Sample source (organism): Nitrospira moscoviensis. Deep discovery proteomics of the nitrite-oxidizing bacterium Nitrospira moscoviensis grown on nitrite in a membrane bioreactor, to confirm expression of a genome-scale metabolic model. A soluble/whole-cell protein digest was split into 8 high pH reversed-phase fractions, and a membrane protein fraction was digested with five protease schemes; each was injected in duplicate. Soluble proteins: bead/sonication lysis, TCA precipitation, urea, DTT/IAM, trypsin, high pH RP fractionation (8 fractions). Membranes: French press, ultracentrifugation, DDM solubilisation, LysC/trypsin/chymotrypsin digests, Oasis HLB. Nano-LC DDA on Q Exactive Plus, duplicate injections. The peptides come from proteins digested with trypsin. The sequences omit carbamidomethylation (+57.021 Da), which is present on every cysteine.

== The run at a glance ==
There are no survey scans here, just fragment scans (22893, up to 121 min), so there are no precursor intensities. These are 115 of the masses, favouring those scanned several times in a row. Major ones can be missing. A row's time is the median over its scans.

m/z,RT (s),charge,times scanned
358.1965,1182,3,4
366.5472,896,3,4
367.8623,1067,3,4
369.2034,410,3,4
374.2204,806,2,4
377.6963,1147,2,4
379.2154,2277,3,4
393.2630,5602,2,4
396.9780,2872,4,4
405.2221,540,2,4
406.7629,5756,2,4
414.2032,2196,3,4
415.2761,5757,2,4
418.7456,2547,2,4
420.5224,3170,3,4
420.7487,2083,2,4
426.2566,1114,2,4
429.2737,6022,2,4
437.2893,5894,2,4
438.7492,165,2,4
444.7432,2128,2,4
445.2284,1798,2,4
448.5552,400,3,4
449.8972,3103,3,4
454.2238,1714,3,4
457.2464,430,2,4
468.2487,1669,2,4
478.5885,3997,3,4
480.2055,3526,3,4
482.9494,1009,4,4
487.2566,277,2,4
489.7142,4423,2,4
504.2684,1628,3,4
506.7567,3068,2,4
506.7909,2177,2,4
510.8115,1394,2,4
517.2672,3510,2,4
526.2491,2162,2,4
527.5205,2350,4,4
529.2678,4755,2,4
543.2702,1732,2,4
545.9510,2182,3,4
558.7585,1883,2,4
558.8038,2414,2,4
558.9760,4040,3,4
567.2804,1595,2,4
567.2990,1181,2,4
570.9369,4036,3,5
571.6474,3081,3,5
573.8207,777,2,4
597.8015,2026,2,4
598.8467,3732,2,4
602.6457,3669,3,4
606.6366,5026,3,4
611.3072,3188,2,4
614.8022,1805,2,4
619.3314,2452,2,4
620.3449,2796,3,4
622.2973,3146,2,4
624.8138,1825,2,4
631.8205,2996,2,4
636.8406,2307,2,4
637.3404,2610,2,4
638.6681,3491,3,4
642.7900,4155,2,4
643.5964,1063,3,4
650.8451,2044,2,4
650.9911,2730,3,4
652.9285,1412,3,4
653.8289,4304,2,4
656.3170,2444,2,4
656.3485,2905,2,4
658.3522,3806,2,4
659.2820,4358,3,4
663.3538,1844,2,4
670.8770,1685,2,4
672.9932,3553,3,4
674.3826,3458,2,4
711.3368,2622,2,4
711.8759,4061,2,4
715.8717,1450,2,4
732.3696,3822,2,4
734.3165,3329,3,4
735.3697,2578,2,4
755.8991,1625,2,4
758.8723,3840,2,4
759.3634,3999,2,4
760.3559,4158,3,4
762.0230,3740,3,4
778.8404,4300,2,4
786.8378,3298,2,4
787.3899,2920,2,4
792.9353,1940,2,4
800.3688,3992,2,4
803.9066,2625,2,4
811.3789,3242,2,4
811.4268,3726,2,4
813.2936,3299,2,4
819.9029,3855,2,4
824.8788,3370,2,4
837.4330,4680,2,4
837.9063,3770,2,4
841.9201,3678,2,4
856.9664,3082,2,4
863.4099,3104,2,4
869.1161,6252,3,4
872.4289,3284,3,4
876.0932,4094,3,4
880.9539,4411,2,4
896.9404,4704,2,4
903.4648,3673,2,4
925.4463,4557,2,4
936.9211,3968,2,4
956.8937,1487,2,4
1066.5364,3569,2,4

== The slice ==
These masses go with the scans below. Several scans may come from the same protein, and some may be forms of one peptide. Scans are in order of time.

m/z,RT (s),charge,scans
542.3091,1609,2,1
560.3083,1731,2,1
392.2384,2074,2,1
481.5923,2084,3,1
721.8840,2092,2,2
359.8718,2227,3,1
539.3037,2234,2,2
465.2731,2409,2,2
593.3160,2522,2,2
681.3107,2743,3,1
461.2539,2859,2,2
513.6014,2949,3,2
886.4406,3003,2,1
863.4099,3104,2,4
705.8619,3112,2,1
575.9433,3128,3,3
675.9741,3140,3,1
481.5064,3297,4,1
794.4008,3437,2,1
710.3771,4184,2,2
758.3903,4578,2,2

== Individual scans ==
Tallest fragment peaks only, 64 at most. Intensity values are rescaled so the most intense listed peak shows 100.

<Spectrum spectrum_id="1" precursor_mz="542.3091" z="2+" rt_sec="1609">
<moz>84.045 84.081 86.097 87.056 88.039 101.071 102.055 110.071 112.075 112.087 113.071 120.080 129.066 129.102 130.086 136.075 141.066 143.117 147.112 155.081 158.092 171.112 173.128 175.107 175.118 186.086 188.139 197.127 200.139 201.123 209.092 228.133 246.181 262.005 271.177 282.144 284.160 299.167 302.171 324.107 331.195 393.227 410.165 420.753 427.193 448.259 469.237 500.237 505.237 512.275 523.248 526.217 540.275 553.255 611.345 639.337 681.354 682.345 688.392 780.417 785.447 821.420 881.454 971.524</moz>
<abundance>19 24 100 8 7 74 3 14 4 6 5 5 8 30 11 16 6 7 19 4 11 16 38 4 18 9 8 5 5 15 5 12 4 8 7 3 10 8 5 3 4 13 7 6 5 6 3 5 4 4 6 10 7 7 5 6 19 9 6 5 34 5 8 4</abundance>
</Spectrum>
Plausible peptides:
- IGQPGGTNLVK: 99%
Protein: Pyruvate kinase (pykA, A0A0K2GA77)
Fragment matches:
ion	m/z
imm L/I	86.097
imm Q	101.071
y8	785.447
y1-H2O	129.102
imm K-NH3	84.081
y1	147.112
imm Q-NH3	84.045
b2	171.112
y8++	393.227
y1-NH3	130.086
b3	299.167
imm N	87.056
internal PGGTNL	540.275
a3	271.177
a2	143.117
y7	688.392
internal PGGTN	427.193
b9-NH3	821.420
y2	246.181
b3-NH3	282.144

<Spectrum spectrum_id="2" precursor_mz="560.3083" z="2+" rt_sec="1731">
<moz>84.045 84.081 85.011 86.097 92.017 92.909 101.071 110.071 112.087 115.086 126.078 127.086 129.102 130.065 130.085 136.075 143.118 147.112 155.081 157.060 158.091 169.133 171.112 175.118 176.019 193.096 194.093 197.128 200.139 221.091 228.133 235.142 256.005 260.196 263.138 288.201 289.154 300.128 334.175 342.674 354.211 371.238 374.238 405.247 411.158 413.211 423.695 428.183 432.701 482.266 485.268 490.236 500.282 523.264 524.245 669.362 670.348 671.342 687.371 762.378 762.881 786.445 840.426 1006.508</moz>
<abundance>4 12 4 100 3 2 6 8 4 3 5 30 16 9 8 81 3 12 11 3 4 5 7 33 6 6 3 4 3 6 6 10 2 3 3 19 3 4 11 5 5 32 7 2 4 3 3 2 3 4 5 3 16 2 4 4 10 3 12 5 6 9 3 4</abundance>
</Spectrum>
Plausible peptides:
- IGYVQGQNLK: 99%
Protein: DUF255 domain-containing protein (NITMOv2_2100, A0A0K2GD45)
Fragment matches:
ion	m/z
imm L/I	86.097
imm Y	136.075
y1-H2O	129.102
y6	687.371
imm K-NH3	84.081
y1	147.112
b3	334.175
internal YV-CO	235.142
y6-NH3	670.348
y7	786.445
y1-NH3	130.085
b2	171.112
y3	374.238
internal GY-CO	193.096
imm Q	101.071
internal GY	221.091
internal VQ	228.133
y4-NH3	485.268
imm Q-NH3	84.045
internal GQN	300.128
internal VQGQ	413.211
internal VQ-CO	200.139
a2	143.118
internal YV	263.138
y2	260.196

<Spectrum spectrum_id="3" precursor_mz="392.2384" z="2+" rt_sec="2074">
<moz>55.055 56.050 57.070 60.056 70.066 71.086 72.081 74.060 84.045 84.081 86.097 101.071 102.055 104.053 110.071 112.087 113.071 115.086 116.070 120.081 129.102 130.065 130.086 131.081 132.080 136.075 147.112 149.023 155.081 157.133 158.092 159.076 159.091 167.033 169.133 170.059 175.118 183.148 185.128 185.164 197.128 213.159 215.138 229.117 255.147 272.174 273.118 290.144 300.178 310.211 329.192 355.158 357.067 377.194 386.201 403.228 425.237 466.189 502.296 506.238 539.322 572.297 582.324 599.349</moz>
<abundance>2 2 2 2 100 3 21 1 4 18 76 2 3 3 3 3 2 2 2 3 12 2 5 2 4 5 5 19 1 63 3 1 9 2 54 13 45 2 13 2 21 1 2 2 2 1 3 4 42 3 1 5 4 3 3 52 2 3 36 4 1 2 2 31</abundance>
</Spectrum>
Plausible peptides:
- ALPVLDR: 99%
Protein: Putative Heavy metal efflux pump, CzcA family, Acriflavine resistance protein B (NITMOv2_2410, A0A0K2GCY9)
Fragment matches:
ion	m/z
imm P	70.066
imm L/I	86.097
a2	157.133
internal PV-CO	169.133
y3	403.228
y1	175.118
y5++	300.178
y4	502.296
y5	599.349
internal PV	197.128
imm V	72.081
b2	185.128
y2	290.144
imm R-NH3	112.087
y3-NH3	386.201
y2-NH3	273.118
y1-NH3	158.092
internal LPV	310.211
internal VL-CO	185.164
internal LD	229.117
y5-NH3	582.324
internal PVLD	425.237
internal VL	213.159

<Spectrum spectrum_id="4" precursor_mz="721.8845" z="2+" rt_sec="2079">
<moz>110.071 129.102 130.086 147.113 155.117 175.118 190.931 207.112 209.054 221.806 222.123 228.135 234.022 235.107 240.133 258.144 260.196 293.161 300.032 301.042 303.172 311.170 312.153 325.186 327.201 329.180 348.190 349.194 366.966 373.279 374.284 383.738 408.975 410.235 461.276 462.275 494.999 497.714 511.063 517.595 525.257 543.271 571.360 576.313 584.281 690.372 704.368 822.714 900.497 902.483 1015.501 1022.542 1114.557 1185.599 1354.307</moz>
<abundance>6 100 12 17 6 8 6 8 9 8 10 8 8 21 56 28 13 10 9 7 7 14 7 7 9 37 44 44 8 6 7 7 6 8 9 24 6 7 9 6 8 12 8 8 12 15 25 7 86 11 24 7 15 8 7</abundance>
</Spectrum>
Plausible peptides:
- EKAVDPVGACVGIK: 99%
Protein: Transcription termination/antitermination protein NusA (nusA, A0A0K2GIS2)
Fragment matches:
ion	m/z
y1-H2O	129.102
y9	900.497
b2-H2O	240.133
b3	329.180
b2	258.144
y7	704.368
y1	147.113
b3-H2O	311.170
y2	260.196
y1-NH3	130.086
b5	543.271
internal PVGACV	584.281
b5-H2O	525.257
b4-H2O	410.235
y5	576.313
internal VGA	228.135
internal PVGA	325.186
b3-NH3	312.153

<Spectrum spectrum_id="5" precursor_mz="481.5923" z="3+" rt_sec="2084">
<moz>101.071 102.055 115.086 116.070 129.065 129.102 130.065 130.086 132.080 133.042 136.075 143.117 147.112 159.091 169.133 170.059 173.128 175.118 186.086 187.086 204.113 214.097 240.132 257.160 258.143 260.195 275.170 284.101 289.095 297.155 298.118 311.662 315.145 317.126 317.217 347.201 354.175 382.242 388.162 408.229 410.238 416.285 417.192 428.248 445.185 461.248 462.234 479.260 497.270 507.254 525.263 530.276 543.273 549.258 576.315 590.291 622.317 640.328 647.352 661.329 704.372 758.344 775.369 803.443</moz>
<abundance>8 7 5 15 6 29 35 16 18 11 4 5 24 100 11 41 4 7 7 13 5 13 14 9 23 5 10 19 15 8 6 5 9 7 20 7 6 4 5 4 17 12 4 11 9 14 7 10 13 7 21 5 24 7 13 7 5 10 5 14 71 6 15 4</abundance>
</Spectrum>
The same neutral mass as scan 4, in a different charge state and at about the same time. The peaks in common include that scan's b2, b5, y1, y2, y5 and y7.
Plausible peptides:
- EKAVDPVGACVGIK: 99%
Protein: Transcription termination/antitermination protein NusA (nusA, A0A0K2GIS2)
Fragment matches:
ion	m/z
y7	704.372
y1-H2O	129.102
b5	543.273
y1	147.112
b2	258.143
b5-H2O	525.263
y3	317.217
b4-H2O	410.238
y1-NH3	130.086
internal GAC	289.095
b2-H2O	240.132
y5	576.315
y4	416.285
b4	428.248
imm C(cam)	133.042
b6	640.328
a1	102.055
internal CVG	317.126
b6-H2O	622.317
y6	647.352
internal VGAC	388.162
b6-H2O++	311.662
y2	260.195
y8	803.443
Likely also present: WNAEWQK/2 at m/z 481.23, with y2 275.170, y3 461.248, y4 590.291, y5 661.329, y6 775.369

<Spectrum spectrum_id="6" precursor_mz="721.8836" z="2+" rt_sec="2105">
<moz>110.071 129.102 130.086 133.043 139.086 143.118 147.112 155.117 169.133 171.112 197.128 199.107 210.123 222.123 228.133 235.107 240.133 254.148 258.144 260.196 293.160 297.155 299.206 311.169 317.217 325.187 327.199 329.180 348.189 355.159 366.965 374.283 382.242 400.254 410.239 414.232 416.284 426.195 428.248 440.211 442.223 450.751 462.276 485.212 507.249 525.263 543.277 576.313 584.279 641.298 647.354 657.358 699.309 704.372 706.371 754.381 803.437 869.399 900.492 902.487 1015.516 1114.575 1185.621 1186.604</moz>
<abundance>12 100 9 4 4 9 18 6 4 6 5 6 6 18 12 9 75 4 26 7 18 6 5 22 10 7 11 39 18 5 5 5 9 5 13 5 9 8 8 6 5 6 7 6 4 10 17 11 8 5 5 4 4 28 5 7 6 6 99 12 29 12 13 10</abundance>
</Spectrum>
Same precursor as scan 4 and at about the same time. The peaks in common include scan 4's b2, b3, b5, y1, y2, y5, y7 and y9.
Plausible peptides:
- EKAVDPVGACVGIK: 99%
Protein: Transcription termination/antitermination protein NusA (nusA, A0A0K2GIS2)
Fragment matches:
ion	m/z
y1-H2O	129.102
y9	900.492
b2-H2O	240.133
b3	329.180
y10	1015.516
y7	704.372
b2	258.144
b3-H2O	311.169
y1	147.112
b5	543.277
y12	1185.621
b4-H2O	410.239
y11	1114.575
internal VGA	228.133
y5	576.313
b5-H2O	525.263
y3	317.217
internal AV-CO	143.118
y1-NH3	130.086
y4	416.284
b4	428.248
internal PVGACV	584.279
y2	260.196
internal PVGA	325.187
y8	803.437
internal AV	171.112
internal PVGAC	485.212
y9++	450.751
y3-H2O	299.206
y6	647.354
internal KAVD	414.232
a4	400.254
internal PV	197.128
internal PV-CO	169.133
internal PVG	254.148
y13++	657.358
imm C(cam)	133.043

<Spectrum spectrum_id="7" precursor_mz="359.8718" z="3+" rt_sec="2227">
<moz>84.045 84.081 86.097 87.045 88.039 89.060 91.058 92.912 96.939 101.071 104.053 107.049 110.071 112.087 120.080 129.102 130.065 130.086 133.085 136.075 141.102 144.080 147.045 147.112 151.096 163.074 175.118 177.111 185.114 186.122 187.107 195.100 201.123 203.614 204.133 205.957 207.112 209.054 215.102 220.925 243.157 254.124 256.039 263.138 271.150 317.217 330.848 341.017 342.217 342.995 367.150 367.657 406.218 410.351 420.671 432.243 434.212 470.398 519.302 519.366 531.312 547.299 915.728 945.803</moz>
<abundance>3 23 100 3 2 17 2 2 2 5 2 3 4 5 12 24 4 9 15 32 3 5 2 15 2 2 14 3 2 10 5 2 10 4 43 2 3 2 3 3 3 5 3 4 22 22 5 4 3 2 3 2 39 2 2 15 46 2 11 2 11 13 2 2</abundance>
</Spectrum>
Plausible peptides:
- RNYLVDLGK: 99%
Protein: Transcription termination/antitermination protein NusA (nusA, A0A0K2GIS2)
Fragment matches:
ion	m/z
imm L/I	86.097
b3	434.212
y2	204.133
a3	406.218
imm Y	136.075
y1-H2O	129.102
imm K-NH3	84.081
y3	317.217
b2	271.150
y4	432.243
y1	147.112
b4	547.299
a4	519.302
y5	531.312
y2-H2O	186.122
y1-NH3	130.086
y2-NH3	187.107
b2-NH3	254.124
imm R-NH3	112.087
internal VD	215.102
a2	243.157
imm D	88.039

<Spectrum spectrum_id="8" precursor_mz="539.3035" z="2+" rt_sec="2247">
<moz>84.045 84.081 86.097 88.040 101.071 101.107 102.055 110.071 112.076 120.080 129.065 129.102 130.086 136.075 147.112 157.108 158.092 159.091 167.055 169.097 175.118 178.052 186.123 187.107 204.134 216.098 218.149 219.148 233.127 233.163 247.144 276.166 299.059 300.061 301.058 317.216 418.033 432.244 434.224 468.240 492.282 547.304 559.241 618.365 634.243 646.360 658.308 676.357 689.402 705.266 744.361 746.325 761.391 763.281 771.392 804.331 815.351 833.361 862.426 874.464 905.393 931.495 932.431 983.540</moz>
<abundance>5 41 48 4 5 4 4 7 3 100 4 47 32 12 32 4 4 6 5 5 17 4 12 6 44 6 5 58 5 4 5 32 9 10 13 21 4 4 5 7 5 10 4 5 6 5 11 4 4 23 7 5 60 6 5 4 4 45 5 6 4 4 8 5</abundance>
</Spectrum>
The same neutral mass as scan 7, in a different charge state and at about the same time. Recurring here: scan 7's y1, y2, y3 and y4.
Plausible peptides:
- RNYLVDLGK: 99%
Protein: Transcription termination/antitermination protein NusA (nusA, A0A0K2GIS2)
Fragment matches:
ion	m/z
b6	761.391
imm L/I	86.097
y1-H2O	129.102
y2	204.134
imm K-NH3	84.081
y1	147.112
y1-NH3	130.086
y3	317.216
y2-H2O	186.123
imm Y	136.075
b6-NH3	744.361
y2-NH3	187.107
b5	646.360
a5	618.365
b8	931.495
y4	432.244
imm K	101.107
imm D	88.040

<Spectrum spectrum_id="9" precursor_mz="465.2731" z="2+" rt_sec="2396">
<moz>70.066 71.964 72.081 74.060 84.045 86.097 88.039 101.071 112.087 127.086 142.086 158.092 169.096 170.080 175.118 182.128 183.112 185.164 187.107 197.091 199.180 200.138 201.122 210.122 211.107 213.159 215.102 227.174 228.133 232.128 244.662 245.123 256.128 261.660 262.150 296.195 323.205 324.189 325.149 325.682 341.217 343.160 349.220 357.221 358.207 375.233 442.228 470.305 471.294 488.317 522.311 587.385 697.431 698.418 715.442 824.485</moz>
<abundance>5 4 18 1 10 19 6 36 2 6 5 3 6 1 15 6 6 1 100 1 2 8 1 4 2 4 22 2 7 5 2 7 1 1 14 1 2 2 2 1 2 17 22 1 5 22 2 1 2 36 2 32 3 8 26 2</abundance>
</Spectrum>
Plausible peptides:
- DVQVILSR: 99%
Protein: Transcription termination/antitermination protein NusA (nusA, A0A0K2GIS2)
Fragment matches:
ion	m/z
a2	187.107
y4	488.317
imm Q	101.071
y5	587.385
y6	715.442
y6-H2O++	349.220
y3	375.233
b2	215.102
imm L/I	86.097
imm V	72.081
b3	343.160
y1	175.118
y2	262.150
imm Q-NH3	84.045
internal VQ-CO	200.138
y6-NH3	698.418
y2-NH3	245.123
internal VQ	228.133
a1	88.039
internal LS-H2O	183.112
y3-NH3	358.207
internal VI	213.159
y6-H2O	697.431
y1-NH3	158.092
internal QVI	341.217
b4	442.228
y4++	244.662
internal IL-CO	199.180
imm R-NH3	112.087
b3-H2O	325.149
y4-NH3	471.294
internal IL	227.174
y4-H2O	470.305
y3-H2O	357.221
internal LS	201.122
internal VI-CO	185.164
b2-H2O	197.091

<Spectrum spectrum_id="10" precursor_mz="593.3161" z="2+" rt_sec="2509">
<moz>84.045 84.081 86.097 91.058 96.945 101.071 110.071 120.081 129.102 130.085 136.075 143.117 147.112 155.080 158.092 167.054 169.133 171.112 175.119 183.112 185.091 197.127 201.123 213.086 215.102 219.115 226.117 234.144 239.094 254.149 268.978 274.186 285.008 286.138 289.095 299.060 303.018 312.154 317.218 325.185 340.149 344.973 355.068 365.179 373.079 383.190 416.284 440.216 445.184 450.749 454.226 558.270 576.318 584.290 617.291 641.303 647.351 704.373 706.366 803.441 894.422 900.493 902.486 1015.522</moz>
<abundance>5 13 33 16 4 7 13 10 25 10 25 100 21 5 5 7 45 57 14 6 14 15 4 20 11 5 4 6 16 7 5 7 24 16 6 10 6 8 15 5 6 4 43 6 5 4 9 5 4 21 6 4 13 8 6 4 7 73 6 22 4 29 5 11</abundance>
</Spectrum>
Compared with scan 6, this peptide measures about 257.13 Da lighter. Recurring here: that scan's y4, y5, y6, y7, y8, y9, y9++ and y10. Moved by the same mass: scan 6's b4 to 171.112 (b2 here), b5 to 286.138 (b3 here).
Plausible peptides:
- AVDPVGACVGIK: 99%
Protein: Transcription termination/antitermination protein NusA (nusA, A0A0K2GIS2)
Fragment matches:
ion	m/z
a2	143.117
y7	704.373
b2	171.112
internal PV-CO	169.133
imm L/I	86.097
y9	900.493
y1-H2O	129.102
y8	803.441
y1	147.112
y9++	450.749
internal DP	213.086
b3	286.138
internal PV	197.127
y3	317.218
internal DP-CO	185.091
y5	576.318
imm K-NH3	84.081
y10	1015.522
internal VD	215.102
y1-NH3	130.085
y4	416.284
internal VDP	312.154
internal PVG	254.149
y6	647.351
b4-H2O	365.179
internal GAC	289.095
internal PVGA	325.185
b4	383.190

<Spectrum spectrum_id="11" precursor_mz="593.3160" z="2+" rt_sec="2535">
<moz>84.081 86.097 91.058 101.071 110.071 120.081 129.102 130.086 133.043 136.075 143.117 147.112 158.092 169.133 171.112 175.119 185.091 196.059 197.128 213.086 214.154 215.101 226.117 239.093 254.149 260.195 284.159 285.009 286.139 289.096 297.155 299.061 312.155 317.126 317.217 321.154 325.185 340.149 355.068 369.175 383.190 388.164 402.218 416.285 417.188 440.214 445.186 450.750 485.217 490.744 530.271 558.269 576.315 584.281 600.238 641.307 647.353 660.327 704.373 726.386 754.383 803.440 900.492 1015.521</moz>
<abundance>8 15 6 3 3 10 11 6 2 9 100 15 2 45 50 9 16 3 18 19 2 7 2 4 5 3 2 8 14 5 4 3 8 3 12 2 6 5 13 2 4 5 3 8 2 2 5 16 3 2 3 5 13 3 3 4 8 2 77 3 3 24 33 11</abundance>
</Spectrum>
The same precursor as scan 10 and at about the same time. The peaks in common include scan 10's y4, y5, y6, y7, y8, y9, y9++ and y10.
Plausible peptides:
- AVDPVGACVGIK: 99%
Protein: Transcription termination/antitermination protein NusA (nusA, A0A0K2GIS2)
Fragment matches:
ion	m/z
a2	143.117
y7	704.373
b2	171.112
internal PV-CO	169.133
y9	900.492
y8	803.440
internal DP	213.086
internal PV	197.128
y9++	450.750
internal DP-CO	185.091
y1	147.112
imm L/I	86.097
b3	286.139
y5	576.315
y3	317.217
y10	1015.521
y1-H2O	129.102
internal VDP	312.155
y6	647.353
y4	416.285
imm K-NH3	84.081
internal VD	215.101
y1-NH3	130.086
internal PVGA	325.185
internal GAC	289.096
internal PVG	254.149
internal VGAC	388.164
b4	383.190
internal PVGAC	485.217
internal PVGACV	584.281
internal CVG	317.126
y2	260.195
internal DPVG	369.175
imm C(cam)	133.043

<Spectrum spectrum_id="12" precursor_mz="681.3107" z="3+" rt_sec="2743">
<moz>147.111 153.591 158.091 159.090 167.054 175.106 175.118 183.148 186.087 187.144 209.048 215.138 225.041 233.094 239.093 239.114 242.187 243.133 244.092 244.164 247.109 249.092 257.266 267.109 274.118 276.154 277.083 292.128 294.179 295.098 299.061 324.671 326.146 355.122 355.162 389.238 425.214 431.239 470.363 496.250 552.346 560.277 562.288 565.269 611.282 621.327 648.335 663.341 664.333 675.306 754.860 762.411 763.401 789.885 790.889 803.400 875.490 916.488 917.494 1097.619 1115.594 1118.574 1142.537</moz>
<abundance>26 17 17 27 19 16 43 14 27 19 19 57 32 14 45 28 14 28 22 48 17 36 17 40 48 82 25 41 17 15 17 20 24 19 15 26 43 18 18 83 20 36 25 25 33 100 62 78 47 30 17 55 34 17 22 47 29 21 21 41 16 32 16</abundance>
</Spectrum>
Plausible peptides:
- M(+15.99)EWAGQYDQLKDEQQR isolated at M+1: 85%
Protein: Putative Heavy metal efflux pump, CzcA family, Acriflavine resistance protein B (NITMOv2_2410, A0A0K2GCY9)
Fragment matches:
ion	m/z
y6	803.400
y1	175.118
a2	249.092
y4	560.277
y5	675.306
imm W	159.090
b2	277.083
y7 iso1	917.494
y7	916.488
y3	431.239
y13++	789.885
y1-NH3	158.091
y9-NH3	1142.537

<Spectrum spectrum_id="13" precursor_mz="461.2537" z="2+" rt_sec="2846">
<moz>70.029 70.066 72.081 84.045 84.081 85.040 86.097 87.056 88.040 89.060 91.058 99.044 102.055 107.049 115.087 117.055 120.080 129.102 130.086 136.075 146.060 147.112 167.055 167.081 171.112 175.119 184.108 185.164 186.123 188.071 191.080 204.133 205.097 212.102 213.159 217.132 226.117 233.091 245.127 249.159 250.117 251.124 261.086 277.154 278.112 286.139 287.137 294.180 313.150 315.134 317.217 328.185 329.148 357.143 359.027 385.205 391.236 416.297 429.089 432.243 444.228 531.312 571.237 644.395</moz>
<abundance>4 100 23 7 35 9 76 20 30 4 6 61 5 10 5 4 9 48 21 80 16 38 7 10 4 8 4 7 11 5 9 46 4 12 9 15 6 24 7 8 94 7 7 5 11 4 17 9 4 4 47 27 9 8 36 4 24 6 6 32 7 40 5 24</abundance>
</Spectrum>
Against scan 8, this peptide measures about 156.10 Da lighter. Shared peaks include that scan's y1, y2, y3 and y4.
Plausible peptides:
- NYLVDLGK: 99%
Protein: Transcription termination/antitermination protein NusA (nusA, A0A0K2GIS2)
Fragment matches:
ion	m/z
a2	250.117
imm Y	136.075
imm L/I	86.097
y1-H2O	129.102
y3	317.217
y2	204.133
y5	531.312
y1	147.112
imm K-NH3	84.081
y4	432.243
imm D	88.040
internal LVD	328.185
y6	644.395
imm V	72.081
y1-NH3	130.086
a1	87.056
b2	278.112
y2-H2O	186.123
internal LV	213.159
internal YL-CO	249.159
internal LV-CO	185.164
b2-NH3	261.086
internal YL	277.154
internal LG	171.112
internal VDLG	385.205
internal DLG	286.139

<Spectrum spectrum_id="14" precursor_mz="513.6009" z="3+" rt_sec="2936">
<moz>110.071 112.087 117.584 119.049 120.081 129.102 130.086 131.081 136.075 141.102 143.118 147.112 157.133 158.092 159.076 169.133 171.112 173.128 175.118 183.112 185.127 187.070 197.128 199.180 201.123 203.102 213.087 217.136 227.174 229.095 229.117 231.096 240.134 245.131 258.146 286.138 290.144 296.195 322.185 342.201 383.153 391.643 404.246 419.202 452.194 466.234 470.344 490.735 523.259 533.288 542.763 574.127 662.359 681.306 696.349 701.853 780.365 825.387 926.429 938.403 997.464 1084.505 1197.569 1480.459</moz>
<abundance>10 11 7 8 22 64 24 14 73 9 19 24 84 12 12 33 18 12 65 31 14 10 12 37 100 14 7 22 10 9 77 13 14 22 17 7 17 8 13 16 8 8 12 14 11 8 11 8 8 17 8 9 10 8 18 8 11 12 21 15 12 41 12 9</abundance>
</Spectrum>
Plausible peptides:
- IDIISATEYEKEK: 99%
Protein: Transcription termination/antitermination protein NusA (nusA, A0A0K2GIS2)
Fragment matches:
ion	m/z
a2	201.123
b2	229.117
imm Y	136.075
y1-H2O	129.102
y9	1084.505
y1-NH3	130.086
y1	147.112
y7	926.429
y5	696.349
y2-H2O	258.146
y4	533.288
b3	342.201
y10	1197.569
y8	997.464
y6	825.387
y3	404.246
y8-NH3++	490.735
y9++	542.763

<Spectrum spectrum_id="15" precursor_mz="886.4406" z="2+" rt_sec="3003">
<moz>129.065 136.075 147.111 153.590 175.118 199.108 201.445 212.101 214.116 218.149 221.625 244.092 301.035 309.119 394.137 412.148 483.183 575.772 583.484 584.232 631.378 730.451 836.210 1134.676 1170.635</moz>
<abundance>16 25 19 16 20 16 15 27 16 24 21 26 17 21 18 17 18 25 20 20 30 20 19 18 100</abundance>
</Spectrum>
Plausible peptides:
- EGADGATPSANAVAASALAK: 90%
Protein: DUF255 domain-containing protein (NITMOv2_2100, A0A0K2GD45)
Fragment matches:
ion	m/z
y13	1170.635
y7	631.378
internal GAD	244.092
y2	218.149
b7-H2O	584.232
y8	730.451
y1	147.111
b6-H2O	483.183
b5-H2O	412.148
internal TP	199.108
internal GA	129.065

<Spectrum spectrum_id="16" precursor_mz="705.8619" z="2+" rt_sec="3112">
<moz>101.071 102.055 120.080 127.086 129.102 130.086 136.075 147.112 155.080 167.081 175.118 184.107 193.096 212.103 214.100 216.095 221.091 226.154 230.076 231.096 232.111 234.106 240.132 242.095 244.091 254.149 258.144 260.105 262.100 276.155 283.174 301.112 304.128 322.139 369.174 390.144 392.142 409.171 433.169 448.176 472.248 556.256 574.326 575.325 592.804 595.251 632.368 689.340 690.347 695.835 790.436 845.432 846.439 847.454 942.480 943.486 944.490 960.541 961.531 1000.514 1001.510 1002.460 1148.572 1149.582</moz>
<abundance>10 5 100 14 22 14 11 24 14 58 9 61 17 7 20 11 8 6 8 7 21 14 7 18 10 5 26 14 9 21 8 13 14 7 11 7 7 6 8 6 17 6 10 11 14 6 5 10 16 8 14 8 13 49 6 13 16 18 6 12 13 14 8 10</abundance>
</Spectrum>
Plausible peptides:
- GYTELGGTGLTVSR: 99%
Protein: DUF255 domain-containing protein (NITMOv2_2100, A0A0K2GD45)
Fragment matches:
ion	m/z
y9	847.454
y10	960.541
a2	193.096
b3-H2O	304.128
y8	790.436
imm Y	136.075
y1	175.118
b2	221.091
b4-H2O	433.169
b3	322.139
imm E	102.055
y6	632.368

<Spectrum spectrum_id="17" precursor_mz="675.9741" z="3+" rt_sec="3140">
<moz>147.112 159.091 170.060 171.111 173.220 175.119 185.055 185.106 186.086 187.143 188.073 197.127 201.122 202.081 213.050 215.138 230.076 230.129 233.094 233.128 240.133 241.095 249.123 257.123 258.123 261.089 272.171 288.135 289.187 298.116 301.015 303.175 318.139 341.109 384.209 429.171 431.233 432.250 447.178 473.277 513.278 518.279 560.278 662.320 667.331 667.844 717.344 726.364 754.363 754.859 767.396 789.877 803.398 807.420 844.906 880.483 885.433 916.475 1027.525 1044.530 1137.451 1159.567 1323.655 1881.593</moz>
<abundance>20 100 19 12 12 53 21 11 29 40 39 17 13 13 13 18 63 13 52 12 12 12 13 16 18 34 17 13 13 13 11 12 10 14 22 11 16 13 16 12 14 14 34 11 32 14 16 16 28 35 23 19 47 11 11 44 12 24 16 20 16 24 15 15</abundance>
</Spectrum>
Plausible peptides:
- MEWAGQYDQLKDEQQR isolated at M+1: 99%
Protein: Putative Heavy metal efflux pump, CzcA family, Acriflavine resistance protein B (NITMOv2_2410, A0A0K2GCY9)
Fragment matches:
ion	m/z
imm W	159.091
y1	175.119
a2	233.094
y6	803.398
y12++ iso1	754.859
y4	560.278
b2	261.089
y12++	754.363
y9	1159.567
y7	916.475
y8	1044.530
y13++	789.877
y3	431.233
internal AGQ	257.123
y8-NH3	1027.525
y11-NH3++	717.344
y2	303.175

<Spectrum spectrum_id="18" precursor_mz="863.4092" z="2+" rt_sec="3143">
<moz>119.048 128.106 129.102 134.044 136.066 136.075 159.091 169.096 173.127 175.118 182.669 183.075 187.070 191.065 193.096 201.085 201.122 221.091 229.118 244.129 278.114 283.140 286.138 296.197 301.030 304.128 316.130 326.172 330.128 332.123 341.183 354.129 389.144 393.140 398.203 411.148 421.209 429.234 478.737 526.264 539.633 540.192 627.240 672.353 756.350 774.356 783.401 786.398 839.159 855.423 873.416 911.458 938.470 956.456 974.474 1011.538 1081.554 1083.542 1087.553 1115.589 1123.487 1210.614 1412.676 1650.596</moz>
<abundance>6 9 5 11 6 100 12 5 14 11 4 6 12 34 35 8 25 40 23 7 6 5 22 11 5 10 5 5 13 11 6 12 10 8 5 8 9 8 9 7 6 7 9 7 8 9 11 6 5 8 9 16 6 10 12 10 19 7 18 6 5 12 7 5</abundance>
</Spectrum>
Plausible peptides:
- EAEWEAVQKEYSTR: 90%
Protein: Transcription termination/antitermination protein NusA (nusA, A0A0K2GIS2)
Fragment matches:
ion	m/z
imm Y	136.075
y9	1081.554
y7	911.458
b3	330.128
y10	1210.614
imm W	159.091
y6	783.401
y1	175.118
b5-H2O	627.240
internal KEY	421.209
b2	201.085
y4	526.264
b2-H2O	183.075

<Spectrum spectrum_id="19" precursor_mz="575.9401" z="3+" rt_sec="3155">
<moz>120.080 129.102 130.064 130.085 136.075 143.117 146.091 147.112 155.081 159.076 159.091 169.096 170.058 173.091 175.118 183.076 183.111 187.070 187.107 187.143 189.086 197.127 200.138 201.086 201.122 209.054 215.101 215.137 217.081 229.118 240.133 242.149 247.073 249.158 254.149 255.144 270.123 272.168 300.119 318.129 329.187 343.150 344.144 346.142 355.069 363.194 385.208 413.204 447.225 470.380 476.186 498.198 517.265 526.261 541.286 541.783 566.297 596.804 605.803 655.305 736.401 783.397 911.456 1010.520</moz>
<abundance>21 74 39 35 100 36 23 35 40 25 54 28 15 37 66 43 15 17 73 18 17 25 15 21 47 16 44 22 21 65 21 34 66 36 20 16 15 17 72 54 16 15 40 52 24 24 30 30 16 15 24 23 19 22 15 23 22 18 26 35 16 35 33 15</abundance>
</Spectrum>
Same neutral mass as scan 18, at another charge and at about the same time. Shared peaks include that scan's b2, y1, y4, y6 and y7.
Plausible peptides:
- EAEWEAVQKEYSTR: 99%
Protein: Transcription termination/antitermination protein NusA (nusA, A0A0K2GIS2)
Fragment matches:
ion	m/z
imm Y	136.075
y1	175.118
imm W	159.091
b2-H2O	183.076
a2	173.091
y5	655.305
y6	783.397
y7	911.456
y10++	605.803
y3	363.194
b4-H2O	498.198
y4	526.261
b2	201.086
y10-H2O++	596.804
y7-H2O++	447.225
y8	1010.520
y9++	541.286

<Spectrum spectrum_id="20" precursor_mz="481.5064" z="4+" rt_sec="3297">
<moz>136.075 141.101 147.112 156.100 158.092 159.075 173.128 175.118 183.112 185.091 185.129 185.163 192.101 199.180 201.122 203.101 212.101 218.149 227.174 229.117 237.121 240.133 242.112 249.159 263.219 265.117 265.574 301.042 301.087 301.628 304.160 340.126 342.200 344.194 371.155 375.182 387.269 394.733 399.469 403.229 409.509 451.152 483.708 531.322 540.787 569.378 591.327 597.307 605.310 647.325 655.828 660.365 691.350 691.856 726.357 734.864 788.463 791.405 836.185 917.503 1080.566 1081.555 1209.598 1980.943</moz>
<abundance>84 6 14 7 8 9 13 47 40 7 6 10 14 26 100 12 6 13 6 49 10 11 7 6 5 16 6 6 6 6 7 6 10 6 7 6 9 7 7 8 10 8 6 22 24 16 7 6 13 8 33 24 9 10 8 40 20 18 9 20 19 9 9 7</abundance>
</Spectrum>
Compared with scan 14, the neutral mass is about 384.22 Da heavier. Recurring here: that scan's b2 and b3. Shifted by that mass: that scan's y1 to 531.322 (y4 here), y3 to 788.463 (y6 here), y4 to 917.503 (y7 here), y5 to 1080.566 (y8 here), y6 to 1209.598 (y9 here).
Plausible peptides:
- IDIISATEYEKEKVER: 99%
Protein: Transcription termination/antitermination protein NusA (nusA, A0A0K2GIS2)
Fragment matches:
ion	m/z
a2	201.122
imm Y	136.075
b2	229.117
y1	175.118
y12++	734.864
y10++	655.828
internal II-CO	199.180
y5	660.365
y8++	540.787
y4	531.322
y7	917.503
y6	788.463
y8	1080.566
y13++	791.405
y9++	605.310
y11++ iso1	691.856
b3	342.200
y11++	691.350
y9	1209.598
internal SA	159.075
y1-NH3	158.092
y10-NH3++	647.325
y3	403.229
y12-NH3++	726.357
y2	304.160
y6++	394.733
internal II	227.174

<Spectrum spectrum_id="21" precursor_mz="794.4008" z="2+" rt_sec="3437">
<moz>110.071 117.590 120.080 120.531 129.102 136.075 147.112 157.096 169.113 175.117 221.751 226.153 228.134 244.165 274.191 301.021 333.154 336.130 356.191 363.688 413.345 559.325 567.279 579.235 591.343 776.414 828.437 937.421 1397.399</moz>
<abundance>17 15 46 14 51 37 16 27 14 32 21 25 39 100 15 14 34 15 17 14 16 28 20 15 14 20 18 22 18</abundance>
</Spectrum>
Plausible peptides:
- FGQAENIQVEIDPK: 90%
Protein: Transcription termination/antitermination protein NusA (nusA, A0A0K2GIS2)
Fragment matches:
ion	m/z
y2	244.165
y1-H2O	129.102
imm F	120.080
b3	333.154
y2-H2O	226.153
y7	828.437
internal NIQ	356.191
y1	147.112

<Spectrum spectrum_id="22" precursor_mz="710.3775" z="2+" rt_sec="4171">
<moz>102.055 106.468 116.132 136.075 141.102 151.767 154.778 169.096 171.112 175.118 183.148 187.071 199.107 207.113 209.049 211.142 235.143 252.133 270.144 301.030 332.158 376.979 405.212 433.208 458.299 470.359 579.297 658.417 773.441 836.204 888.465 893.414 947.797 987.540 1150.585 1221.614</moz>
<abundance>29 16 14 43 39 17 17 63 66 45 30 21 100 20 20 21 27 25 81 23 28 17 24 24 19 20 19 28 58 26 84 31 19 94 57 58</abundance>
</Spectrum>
Plausible peptides:
- TPAYVDDSLAVLR: 99%
Protein: DUF255 domain-containing protein (NITMOv2_2100, A0A0K2GD45)
Fragment matches:
ion	m/z
b2	199.107
y9	987.540
y8	888.465
b3	270.144
a2	171.112
internal PA	169.096
y7	773.441
y10	1150.585
y1	175.118
imm Y	136.075
internal PA-CO	141.102
internal PAY	332.158
y6	658.417
b3-H2O	252.133
b4	433.208
a4	405.212
y4	458.299

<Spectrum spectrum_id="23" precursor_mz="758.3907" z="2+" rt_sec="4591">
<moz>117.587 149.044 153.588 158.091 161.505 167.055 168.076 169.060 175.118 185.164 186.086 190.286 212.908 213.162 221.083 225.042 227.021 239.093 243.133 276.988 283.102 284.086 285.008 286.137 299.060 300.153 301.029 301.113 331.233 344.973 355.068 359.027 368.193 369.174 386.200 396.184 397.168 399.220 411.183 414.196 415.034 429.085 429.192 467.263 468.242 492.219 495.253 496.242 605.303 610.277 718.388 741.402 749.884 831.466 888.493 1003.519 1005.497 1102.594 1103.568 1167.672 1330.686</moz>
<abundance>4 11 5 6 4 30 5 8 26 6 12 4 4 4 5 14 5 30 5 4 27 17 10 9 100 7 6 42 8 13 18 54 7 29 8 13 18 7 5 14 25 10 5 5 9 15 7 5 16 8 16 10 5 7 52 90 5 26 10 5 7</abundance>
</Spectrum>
Plausible peptides:
- QGDLVN(+0.98)GIILGMER: 99%
Protein: Transcription termination/antitermination protein NusA (nusA, A0A0K2GIS2)
Fragment matches:
ion	m/z
y9	1003.519
y8	888.493
b3	301.113
b3-H2O	283.102
y1	175.118
y10	1102.594
b4-NH3	397.168
b3-NH3	284.086
y6	718.388
y5	605.303
y4	492.219
b4	414.196
b4-H2O	396.184
b2	186.086
internal GDL	286.137
b2-NH3	169.060
b6-H2O	610.277
a4	386.200
y12	1330.686
y7	831.466
internal N(+0.98)GII	399.220
b5-H2O	495.253
a2	158.091
p-NH3++	749.884
b5-NH3	496.242
b2-H2O	168.076

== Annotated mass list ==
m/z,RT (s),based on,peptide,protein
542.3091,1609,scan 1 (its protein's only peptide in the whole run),IGQPGGTNLVK,pykA (rests on one peptide)
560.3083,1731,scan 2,IGYVQGQNLK,DUF255 domain-containing protein (A0A0K2GD45)
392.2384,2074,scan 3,ALPVLDR,"Putative Heavy metal efflux pump, CzcA family, Acriflavine resistance protein B (A0A0K2GCY9)"
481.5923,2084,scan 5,EKAVDPVGACVGIK,nusA
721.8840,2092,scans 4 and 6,EKAVDPVGACVGIK,nusA
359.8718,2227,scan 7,RNYLVDLGK,nusA
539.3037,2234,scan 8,RNYLVDLGK,nusA
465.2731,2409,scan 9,DVQVILSR,nusA
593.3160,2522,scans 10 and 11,AVDPVGACVGIK,nusA
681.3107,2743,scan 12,M(+15.99)EWAGQYDQLKDEQQR isolated at M+1,"Putative Heavy metal efflux pump, CzcA family, Acriflavine resistance protein B (A0A0K2GCY9)"
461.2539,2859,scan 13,NYLVDLGK,nusA
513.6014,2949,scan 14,IDIISATEYEKEK,nusA
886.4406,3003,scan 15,EGADGATPSANAVAASALAK,DUF255 domain-containing protein (A0A0K2GD45)
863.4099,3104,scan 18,EAEWEAVQKEYSTR,nusA
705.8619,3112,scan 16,GYTELGGTGLTVSR,DUF255 domain-containing protein (A0A0K2GD45)
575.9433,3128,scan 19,EAEWEAVQKEYSTR,nusA
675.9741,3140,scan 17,MEWAGQYDQLKDEQQR isolated at M+1,"Putative Heavy metal efflux pump, CzcA family, Acriflavine resistance protein B (A0A0K2GCY9)"
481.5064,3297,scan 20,IDIISATEYEKEKVER,nusA
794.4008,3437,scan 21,FGQAENIQVEIDPK,nusA
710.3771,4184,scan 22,TPAYVDDSLAVLR,DUF255 domain-containing protein (A0A0K2GD45)
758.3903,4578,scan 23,QGDLVN(+0.98)GIILGMER,nusA

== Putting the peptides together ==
- Scans 2, 15, 16 and 22: 4 peptides of DUF255 domain-containing protein (NITMOv2_2100, A0A0K2GD45). These scans cover residues 541-560, 733-746, 815-824 and 1192-1204 of its 1224 residues.
- Scans 3, 12 and 17: 2 peptides of Putative Heavy metal efflux pump, CzcA family, Acriflavine resistance protein B (NITMOv2_2410, A0A0K2GCY9). These scans cover residues 292-298 and 843-858 of its 1025 residues.
- Scans 4, 5, 6, 7, 8, 9, 10, 11, 13, 14, 18, 19, 20, 21 and 23: 10 peptides of Transcription termination/antitermination protein NusA (nusA, A0A0K2GIS2). These scans cover residues 39-52, 120-156, 191-198, 241-254 and 335-350 of its 389 residues.